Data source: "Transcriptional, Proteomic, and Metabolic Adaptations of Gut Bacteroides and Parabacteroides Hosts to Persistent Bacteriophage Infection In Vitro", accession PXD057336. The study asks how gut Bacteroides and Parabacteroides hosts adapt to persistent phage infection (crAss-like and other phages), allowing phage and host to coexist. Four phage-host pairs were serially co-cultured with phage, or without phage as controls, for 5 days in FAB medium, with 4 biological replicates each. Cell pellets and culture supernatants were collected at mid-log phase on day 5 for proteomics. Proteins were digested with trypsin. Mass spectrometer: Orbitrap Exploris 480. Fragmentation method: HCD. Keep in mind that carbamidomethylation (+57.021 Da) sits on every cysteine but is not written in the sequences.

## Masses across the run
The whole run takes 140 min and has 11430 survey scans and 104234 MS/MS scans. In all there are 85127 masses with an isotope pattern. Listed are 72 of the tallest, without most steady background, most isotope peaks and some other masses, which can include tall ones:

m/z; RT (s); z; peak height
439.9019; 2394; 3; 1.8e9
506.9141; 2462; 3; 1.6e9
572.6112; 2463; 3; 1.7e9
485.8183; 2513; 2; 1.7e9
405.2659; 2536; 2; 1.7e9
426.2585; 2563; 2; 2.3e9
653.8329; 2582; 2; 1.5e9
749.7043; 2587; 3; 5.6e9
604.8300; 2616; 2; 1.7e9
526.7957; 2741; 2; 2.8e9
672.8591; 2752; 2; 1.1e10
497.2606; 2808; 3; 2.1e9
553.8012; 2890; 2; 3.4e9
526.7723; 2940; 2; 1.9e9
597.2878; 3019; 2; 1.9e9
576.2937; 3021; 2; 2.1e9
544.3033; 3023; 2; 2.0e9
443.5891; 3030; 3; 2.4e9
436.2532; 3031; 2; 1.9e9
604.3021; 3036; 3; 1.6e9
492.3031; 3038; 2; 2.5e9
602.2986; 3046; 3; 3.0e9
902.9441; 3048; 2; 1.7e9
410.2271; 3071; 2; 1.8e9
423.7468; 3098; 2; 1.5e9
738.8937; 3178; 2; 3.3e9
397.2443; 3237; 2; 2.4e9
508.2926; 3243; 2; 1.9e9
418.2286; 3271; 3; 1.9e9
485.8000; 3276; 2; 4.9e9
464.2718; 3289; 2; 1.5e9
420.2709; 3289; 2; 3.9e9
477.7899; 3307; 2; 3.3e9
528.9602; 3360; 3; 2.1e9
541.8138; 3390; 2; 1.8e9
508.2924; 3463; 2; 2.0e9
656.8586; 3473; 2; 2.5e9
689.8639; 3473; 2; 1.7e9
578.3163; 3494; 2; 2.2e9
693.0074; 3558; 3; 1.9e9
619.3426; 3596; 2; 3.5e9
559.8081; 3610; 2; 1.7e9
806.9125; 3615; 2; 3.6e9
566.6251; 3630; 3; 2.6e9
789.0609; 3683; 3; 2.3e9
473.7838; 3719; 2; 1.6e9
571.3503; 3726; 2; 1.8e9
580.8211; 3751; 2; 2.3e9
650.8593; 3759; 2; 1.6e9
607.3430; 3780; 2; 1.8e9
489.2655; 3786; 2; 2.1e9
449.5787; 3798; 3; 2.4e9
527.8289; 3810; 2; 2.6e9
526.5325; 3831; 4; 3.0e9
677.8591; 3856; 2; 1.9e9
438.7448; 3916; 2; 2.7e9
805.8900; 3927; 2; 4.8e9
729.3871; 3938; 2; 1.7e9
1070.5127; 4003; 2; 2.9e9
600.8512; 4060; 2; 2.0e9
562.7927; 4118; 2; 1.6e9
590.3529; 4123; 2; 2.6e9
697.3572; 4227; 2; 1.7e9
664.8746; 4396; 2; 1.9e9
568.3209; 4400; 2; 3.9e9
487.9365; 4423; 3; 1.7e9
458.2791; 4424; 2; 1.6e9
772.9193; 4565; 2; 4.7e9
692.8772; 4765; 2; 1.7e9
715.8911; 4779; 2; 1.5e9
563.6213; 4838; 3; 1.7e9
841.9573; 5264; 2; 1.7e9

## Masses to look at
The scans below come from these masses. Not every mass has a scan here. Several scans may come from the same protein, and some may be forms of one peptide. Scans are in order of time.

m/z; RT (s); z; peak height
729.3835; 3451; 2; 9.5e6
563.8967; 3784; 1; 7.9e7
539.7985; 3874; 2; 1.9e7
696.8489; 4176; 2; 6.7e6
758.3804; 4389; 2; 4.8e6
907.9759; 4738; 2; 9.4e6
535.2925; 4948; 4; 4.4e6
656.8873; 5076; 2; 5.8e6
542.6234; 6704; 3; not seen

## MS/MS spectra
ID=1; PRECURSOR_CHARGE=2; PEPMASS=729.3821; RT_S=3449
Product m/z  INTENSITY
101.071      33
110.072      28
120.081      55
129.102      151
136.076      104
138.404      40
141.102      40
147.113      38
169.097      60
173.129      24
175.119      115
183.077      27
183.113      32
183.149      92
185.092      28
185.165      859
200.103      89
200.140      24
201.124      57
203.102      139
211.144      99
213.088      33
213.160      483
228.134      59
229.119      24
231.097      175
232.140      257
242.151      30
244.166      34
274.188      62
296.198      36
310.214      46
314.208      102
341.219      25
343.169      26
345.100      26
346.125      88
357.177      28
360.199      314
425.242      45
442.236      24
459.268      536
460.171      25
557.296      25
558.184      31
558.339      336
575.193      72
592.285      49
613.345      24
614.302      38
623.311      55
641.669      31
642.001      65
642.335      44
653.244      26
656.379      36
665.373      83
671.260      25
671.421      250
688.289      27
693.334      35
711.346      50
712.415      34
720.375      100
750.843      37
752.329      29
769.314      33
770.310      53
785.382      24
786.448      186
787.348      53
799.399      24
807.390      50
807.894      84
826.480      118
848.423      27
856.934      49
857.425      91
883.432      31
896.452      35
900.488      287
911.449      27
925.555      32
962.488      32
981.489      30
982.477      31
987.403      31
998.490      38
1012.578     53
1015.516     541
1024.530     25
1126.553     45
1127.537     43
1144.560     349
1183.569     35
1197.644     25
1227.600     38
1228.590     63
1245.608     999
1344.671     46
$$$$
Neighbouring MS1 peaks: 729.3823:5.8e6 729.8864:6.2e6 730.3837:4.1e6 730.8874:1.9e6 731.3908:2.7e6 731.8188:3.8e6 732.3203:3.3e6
Annotation: immonium Q = 101.071, int(VT-28) = 173.129, y1 = 175.119, int(VT-18) = 183.113, a2 = 185.165, int(VQ-28) = 200.140, int(VT) = 201.124, int(TE-28) = 203.102, int(TE-18) = 213.088, b2 = 213.160, int(VQ) = 228.134, int(DL) = 229.119, int(TE) = 231.097, y2 = 232.140, b3-18 = 296.198, b3 = 314.208, y3-17 = 343.169, int(TED) = 346.125, y3 = 360.199, b4-18 = 425.242, y4 = 459.268, int(TEDN) = 460.171, y5 = 558.339, y11-18^2 = 614.302, y11^2 = 623.311, y6 = 671.421, parent-18^2 = 720.375, y7 = 786.448, b7 = 787.348, y8 = 900.488, b9-18 = 981.489, b9-17 = 982.477, y9-17 = 998.490, y9 = 1015.516, y10-18 = 1126.553, y10-17 = 1127.537, y10 = 1144.560, y11-18 = 1227.600, y11-17 = 1228.590, y11 = 1245.608, y12 = 1344.671
Interpretation: LVTEDNDLVVQGR
Posterior probability: 99%

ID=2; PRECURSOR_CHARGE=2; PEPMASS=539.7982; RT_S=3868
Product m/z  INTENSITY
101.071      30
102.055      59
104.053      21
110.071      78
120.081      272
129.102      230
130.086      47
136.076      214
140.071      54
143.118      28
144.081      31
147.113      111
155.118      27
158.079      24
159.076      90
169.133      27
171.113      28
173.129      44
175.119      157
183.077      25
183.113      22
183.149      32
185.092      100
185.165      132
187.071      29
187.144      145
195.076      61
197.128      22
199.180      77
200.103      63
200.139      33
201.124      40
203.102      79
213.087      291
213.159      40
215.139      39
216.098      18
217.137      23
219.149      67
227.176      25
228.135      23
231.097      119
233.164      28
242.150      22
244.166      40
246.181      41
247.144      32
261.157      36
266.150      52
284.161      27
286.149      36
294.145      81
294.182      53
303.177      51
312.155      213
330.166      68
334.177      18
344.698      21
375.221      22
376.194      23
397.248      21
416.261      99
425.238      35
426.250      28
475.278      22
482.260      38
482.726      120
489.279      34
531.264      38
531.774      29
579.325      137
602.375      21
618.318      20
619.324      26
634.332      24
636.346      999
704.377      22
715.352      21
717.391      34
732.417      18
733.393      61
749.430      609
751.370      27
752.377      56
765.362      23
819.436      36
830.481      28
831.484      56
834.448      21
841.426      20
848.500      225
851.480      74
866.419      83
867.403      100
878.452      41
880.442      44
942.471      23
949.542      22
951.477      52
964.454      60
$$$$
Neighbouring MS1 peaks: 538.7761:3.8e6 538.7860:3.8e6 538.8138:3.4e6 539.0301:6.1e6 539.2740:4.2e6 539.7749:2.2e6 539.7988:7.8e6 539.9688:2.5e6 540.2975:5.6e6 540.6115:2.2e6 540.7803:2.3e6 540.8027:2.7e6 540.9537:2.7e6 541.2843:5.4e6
Annotation: immonium Q = 101.071, a1 = 102.055, immonium Y = 136.076, int(LG-28) = 143.118, int(LG) = 171.113, int(TV-28) = 173.129, y1 = 175.119, int(TV-18) = 183.113, int(VL-28) = 185.165, int(TV) = 201.124, a2 = 203.102, b2-18 = 213.087, int(VL) = 213.159, b2 = 231.097, int(IQ) = 242.150, y2-17 = 286.149, y2 = 303.177, b3-18 = 312.155, b3 = 330.166, int(LGY) = 334.177, y6^2 = 375.221, y3 = 416.261, b4-18 = 425.238, y8^2 = 475.278, b5-18 = 482.260, y4 = 579.325, y5-17 = 619.324, y5 = 636.346, y6 = 749.430, y7 = 848.500, y8 = 949.542
Interpretation: ETVLGYIQR
Posterior probability: 99%

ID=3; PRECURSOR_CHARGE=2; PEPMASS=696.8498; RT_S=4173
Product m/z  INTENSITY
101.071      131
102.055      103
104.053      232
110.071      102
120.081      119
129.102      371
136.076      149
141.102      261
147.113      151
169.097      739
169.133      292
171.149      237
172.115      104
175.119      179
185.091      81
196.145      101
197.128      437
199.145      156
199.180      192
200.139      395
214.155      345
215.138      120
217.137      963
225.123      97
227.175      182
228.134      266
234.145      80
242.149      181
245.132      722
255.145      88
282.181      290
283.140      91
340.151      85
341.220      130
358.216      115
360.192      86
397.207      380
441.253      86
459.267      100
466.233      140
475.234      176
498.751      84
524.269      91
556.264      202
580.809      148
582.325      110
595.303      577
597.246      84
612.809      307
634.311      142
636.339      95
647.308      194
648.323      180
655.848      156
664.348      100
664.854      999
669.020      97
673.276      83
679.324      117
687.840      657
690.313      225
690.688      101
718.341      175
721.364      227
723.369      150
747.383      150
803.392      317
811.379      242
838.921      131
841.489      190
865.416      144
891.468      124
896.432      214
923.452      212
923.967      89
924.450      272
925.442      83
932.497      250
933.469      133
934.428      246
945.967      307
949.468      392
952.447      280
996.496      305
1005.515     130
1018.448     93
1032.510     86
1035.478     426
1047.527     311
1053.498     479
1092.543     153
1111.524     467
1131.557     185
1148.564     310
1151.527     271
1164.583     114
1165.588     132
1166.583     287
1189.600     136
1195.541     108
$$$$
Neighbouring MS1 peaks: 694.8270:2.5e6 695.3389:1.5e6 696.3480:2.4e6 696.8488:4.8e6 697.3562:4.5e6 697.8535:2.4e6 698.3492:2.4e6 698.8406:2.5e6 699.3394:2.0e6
Annotation: immonium E = 102.055, immonium M = 104.053, a2 = 217.137, b2 = 245.132, b3 = 358.216, b4-18 = 441.253, b4 = 459.267, y6-17 = 673.276, parent-18^2 = 687.840, y6 = 690.313, y7 = 803.392, y8 = 934.428, y9-17 = 1018.448, y9 = 1035.478, y10 = 1148.564
Interpretation: MLLTMIKGENNE
Posterior probability: 90%
Likely interfering peptide: NLLTSFAGESQAR (2+), giving y1 = 175.119, b2 = 228.134, b3 = 341.220, y6 = 647.308, y8 = 865.416, b9 = 933.469, y9 = 952.447, y10 = 1053.498, y11 = 1166.583

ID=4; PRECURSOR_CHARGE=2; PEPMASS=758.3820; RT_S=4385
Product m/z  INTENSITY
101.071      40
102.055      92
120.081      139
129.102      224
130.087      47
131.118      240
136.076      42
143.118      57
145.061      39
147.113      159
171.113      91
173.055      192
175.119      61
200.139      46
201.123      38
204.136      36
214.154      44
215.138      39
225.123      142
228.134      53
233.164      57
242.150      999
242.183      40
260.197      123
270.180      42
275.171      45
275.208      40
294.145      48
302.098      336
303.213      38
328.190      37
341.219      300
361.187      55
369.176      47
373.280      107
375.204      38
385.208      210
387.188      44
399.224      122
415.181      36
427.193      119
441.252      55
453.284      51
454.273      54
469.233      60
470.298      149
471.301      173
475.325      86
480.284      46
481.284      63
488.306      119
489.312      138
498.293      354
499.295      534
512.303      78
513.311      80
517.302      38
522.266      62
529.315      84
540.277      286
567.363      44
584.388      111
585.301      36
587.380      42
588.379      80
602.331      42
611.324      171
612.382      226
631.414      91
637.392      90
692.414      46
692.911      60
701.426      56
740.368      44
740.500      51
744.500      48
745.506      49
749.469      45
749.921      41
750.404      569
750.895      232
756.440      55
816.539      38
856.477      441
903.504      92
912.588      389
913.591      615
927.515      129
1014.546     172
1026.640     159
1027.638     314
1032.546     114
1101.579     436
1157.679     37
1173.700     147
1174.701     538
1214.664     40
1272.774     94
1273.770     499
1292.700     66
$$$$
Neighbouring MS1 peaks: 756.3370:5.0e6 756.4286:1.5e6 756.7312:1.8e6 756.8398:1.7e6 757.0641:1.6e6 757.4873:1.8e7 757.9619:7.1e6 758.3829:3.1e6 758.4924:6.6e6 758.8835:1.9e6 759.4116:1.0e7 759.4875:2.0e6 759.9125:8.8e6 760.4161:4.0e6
Annotation: immonium E = 102.055, y1-18 = 129.102, y1-17 = 130.087, a2 = 145.061, y1 = 147.113, b2 = 173.055, y2 = 204.136, y3 = 275.171, b3 = 302.098, a4 = 387.188, b4 = 415.181, y5 = 517.302, y8 = 856.477, y9 = 927.515, y10 = 1014.546, y11 = 1101.579, y12 = 1214.664
Interpretation: GDEISSAPLEEIAGK
Posterior probability: 99%

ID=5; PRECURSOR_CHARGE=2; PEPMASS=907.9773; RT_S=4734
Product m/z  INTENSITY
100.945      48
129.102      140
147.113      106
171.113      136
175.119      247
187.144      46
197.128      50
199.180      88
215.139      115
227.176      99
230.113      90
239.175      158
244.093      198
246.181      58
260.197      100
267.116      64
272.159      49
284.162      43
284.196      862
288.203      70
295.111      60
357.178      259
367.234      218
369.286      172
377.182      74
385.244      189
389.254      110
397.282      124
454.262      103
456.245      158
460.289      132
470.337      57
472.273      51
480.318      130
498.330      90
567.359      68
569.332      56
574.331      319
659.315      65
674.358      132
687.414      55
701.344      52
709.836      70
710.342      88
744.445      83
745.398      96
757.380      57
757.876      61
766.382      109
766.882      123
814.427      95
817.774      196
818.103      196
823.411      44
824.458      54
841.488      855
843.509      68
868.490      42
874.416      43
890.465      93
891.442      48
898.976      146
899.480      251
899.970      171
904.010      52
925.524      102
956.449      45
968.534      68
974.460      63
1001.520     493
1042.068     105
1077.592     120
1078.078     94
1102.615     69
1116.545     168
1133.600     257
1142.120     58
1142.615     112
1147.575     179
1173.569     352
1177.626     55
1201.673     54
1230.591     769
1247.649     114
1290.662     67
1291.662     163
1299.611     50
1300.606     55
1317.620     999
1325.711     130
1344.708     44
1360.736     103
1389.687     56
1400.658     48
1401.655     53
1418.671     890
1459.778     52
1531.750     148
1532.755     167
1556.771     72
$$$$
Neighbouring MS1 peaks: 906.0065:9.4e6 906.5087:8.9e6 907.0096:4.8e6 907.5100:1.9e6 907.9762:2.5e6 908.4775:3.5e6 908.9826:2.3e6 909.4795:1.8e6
Annotation: b2 = 171.113, y1 = 175.119, int(LT-28) = 187.144, int(LT-18) = 197.128, int(IL-28) = 199.180, int(LT) = 215.139, int(IL) = 227.176, b3 = 284.196, y2 = 288.203, a4 = 369.286, int(GILT) = 385.244, y3 = 389.254, b4 = 397.282, y4 = 460.289, a5 = 470.337, b5-18 = 480.318, b5 = 498.330, y5 = 574.331, y13^2 = 659.315, y6 = 687.414, y14^2 = 709.836, y14^2 iso1 = 710.342, y15-18^2 = 757.380, y15-18^2 iso1 = 757.876, y15^2 = 766.382, y15^2 iso1 = 766.882, b9 = 814.427, y8-17 = 824.458, y8 = 841.488, parent-18^2 = 898.976, parent-18^2 iso1 = 899.480, b10-18 = 956.449, b10 = 974.460, y9 = 1001.520, y10 = 1116.545, y11 = 1173.569, y12 = 1230.591, y13-18 = 1299.611, y13-17 = 1300.606, y13 = 1317.620, y14-18 = 1400.658, y14-17 = 1401.655, y14 = 1418.671, y15 = 1531.750, y15 iso1 = 1532.755
Interpretation: IGILTSGGDCPGINATIR
Posterior probability: 99%

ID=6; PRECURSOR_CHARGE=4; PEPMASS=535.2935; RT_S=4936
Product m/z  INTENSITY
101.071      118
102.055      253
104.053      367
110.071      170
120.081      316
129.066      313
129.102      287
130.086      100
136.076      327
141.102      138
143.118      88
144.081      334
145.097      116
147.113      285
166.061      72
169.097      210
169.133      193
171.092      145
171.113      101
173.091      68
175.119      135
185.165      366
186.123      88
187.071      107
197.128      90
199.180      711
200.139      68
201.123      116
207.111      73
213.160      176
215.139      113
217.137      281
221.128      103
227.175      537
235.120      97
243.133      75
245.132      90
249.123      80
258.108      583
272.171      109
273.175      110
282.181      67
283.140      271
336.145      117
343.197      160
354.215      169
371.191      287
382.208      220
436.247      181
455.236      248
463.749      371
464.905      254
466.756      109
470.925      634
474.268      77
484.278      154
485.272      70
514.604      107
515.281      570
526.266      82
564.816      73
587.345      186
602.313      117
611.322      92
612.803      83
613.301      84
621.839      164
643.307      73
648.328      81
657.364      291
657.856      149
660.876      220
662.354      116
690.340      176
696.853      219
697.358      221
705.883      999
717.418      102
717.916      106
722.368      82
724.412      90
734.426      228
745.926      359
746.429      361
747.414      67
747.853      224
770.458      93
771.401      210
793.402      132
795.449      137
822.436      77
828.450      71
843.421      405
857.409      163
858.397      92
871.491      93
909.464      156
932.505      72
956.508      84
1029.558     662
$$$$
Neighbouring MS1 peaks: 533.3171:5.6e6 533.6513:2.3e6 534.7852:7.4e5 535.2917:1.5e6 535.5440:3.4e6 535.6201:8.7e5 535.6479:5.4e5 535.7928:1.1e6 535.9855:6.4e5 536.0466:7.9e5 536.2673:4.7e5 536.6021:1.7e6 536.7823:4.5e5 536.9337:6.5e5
Annotation: a2 = 101.071, immonium E = 102.055, immonium M = 104.053, immonium H = 110.071, b2 = 129.066, y1 = 175.119, b3 = 258.108, int(PAN) = 283.140, a4 = 343.197, b4 = 371.191, int(PANV) = 382.208, y8^2 = 466.756, y13^3 = 470.925, y4 = 474.268, b5 = 484.278, y14^3 = 514.604, y9^2 = 515.281, y10^2 = 564.816, y5 = 611.322, y11^2 = 621.839, y12^2 = 657.364, y13^2 = 705.883, y6 = 724.412, y14^2 = 771.401, y7 = 795.449, y8 = 932.505, y9 = 1029.558
Interpretation: AGEIIIMPANVPHALHAVER
Posterior probability: 99%

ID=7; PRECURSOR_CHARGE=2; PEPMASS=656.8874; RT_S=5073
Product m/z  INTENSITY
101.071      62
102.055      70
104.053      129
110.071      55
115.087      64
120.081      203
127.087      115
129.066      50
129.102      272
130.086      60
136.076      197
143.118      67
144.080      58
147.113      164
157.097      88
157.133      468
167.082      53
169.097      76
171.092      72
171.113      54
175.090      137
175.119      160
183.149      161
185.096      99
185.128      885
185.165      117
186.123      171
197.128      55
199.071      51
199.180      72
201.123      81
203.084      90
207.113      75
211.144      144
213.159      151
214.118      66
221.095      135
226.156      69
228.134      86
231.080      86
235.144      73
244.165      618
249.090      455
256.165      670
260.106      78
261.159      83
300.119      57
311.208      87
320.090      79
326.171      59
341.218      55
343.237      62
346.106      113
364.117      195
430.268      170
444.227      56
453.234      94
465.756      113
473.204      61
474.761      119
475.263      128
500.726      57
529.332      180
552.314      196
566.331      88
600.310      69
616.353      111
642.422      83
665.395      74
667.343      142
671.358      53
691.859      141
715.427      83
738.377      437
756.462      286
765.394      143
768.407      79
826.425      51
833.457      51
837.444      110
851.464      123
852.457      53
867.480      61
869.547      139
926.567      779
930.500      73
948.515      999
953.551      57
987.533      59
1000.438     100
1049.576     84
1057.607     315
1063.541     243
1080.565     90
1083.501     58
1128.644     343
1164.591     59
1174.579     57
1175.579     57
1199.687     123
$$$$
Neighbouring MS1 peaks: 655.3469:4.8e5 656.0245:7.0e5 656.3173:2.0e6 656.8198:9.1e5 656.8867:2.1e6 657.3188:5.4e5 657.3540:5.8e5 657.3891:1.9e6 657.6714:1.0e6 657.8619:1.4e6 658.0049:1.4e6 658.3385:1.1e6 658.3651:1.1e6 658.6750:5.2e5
Annotation: immonium M = 104.053, y1-18 = 129.102, y1-17 = 130.086, y1 = 147.113, a2 = 157.133, b2 = 185.128, y2-18 = 226.156, y2 = 244.165, b3 = 256.165, int(AMG) = 260.106, int(LNI) = 341.218, y3 = 343.237, y4 = 430.268, b5 = 444.227, y5 = 529.332, y6 = 642.422, b7 = 671.358, y7 = 756.462, y8 = 869.547, y9 = 926.567, y10 = 1057.607, y11 = 1128.644, y12 = 1199.687
Interpretation: LAAMGLNIVSVPK
Posterior probability: 99%
Likely interfering peptide: M[+15.9949]TDPIADYLTR (2+), giving y1 = 175.119, b2 = 249.090, b3 = 364.117, y4 = 552.314, y5 = 667.343, y6 = 738.377, y7 = 851.464, y8 = 948.515, y9 = 1063.541, y10 = 1164.591

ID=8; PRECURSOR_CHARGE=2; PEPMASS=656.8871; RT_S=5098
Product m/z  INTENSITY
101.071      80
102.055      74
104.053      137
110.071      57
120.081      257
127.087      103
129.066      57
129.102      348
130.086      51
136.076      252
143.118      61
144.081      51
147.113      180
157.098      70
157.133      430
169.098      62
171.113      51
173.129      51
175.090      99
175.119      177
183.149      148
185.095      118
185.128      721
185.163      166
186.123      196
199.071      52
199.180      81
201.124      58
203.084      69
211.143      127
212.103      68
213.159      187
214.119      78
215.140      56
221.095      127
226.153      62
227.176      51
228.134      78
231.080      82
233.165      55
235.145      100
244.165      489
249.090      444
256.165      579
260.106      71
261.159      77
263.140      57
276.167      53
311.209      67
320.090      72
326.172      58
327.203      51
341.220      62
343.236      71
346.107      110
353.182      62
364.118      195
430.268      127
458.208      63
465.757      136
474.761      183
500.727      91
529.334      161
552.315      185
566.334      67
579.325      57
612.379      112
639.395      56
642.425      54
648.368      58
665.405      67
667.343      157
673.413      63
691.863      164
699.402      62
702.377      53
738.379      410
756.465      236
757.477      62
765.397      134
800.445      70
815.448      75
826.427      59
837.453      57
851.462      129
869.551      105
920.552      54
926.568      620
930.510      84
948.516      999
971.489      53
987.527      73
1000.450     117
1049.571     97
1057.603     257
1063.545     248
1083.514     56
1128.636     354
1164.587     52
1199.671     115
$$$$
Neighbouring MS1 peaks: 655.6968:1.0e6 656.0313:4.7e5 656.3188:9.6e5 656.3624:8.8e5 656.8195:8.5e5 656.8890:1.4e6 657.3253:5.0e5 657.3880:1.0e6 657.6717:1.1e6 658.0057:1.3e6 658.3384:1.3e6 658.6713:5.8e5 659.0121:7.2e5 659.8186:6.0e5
Same precursor as scan 7 and at about the same time. The peaks in common include that scan's y5, y6, y7, y8, y9, y10, y11 and y12.
Annotation: immonium M = 104.053, y1-18 = 129.102, y1-17 = 130.086, y1 = 147.113, a2 = 157.133, b2 = 185.128, y2-18 = 226.153, y2 = 244.165, b3 = 256.165, int(AMG) = 260.106, int(NIV) = 327.203, int(LNI) = 341.220, y3 = 343.236, y4 = 430.268, y5 = 529.334, y6 = 642.425, parent-17^2 = 648.368, y7 = 756.465, y8 = 869.551, y9 = 926.568, y10 = 1057.603, y11 = 1128.636, y12 = 1199.671
Interpretation: LAAMGLNIVSVPK
Posterior probability: 99%
Likely interfering peptide: M[+15.9949]TDPIADYLTR (2+), giving y1 = 175.119, b2 = 249.090, y2 = 276.167, b3 = 364.118, y4 = 552.315, y5 = 667.343, y6 = 738.379, y7 = 851.462, y8 = 948.516, y9 = 1063.545, y10 = 1164.587

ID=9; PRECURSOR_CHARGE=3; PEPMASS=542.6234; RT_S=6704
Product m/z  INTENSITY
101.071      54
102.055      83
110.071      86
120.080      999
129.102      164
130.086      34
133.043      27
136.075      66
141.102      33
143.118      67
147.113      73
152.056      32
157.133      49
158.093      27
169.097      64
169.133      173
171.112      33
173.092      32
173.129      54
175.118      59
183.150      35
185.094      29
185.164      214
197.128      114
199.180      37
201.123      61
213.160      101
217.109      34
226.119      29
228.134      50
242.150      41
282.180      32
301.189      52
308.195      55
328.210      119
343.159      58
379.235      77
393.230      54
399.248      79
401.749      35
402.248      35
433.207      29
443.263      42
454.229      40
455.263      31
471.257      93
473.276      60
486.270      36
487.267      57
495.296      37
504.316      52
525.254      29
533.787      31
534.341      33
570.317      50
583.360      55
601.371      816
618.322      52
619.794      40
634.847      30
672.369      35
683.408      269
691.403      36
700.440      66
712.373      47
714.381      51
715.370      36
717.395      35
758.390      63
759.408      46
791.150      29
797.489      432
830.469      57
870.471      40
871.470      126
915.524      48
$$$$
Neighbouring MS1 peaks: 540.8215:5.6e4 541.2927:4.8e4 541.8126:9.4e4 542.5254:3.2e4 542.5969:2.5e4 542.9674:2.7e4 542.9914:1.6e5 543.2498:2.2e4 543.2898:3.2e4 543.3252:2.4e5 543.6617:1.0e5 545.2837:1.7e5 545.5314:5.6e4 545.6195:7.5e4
Annotation: none made
Interpretation: unassigned
Seems to contain ions of: VIKDNLFPVPPLFK (3+), giving y1 = 147.113, b2 = 213.160, y4 = 504.316, y5 = 601.371, b6 = 683.408, y6 = 700.440, y7 = 797.489

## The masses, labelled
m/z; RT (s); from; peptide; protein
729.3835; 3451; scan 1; LVTEDNDLVVQGR; pfkA
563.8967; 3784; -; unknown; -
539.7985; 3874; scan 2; ETVLGYIQR; pfkA
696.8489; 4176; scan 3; MLLTMIKGENNE; Cupin domain-containing protein (A0AAQ0RSA0)
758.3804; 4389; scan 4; GDEISSAPLEEIAGK; pfkA
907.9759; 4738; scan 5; IGILTSGGDCPGINATIR; pfkA
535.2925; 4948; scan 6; AGEIIIMPANVPHALHAVER; Cupin domain-containing protein (A0AAQ0RSA0)
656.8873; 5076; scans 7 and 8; LAAMGLNIVSVPK; pfkA
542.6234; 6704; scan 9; unknown; -

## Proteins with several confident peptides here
- Scans 1, 2, 4, 5, 7 and 8: 5 peptides of ATP-dependent 6-phosphofructokinase (pfkA, A0A414LEL2, Bacteroides intestinalis). These scans cover residues 3-20, 118-130, 256-264, 300-314 and 317-329 of its 336 residues.
- Scans 3 and 6: 2 peptides of Cupin domain-containing protein (DWX27_09355, A0AAQ0RSA0, Bacteroides intestinalis). These scans cover residues 81-100 and 103-114 of its 114 residues.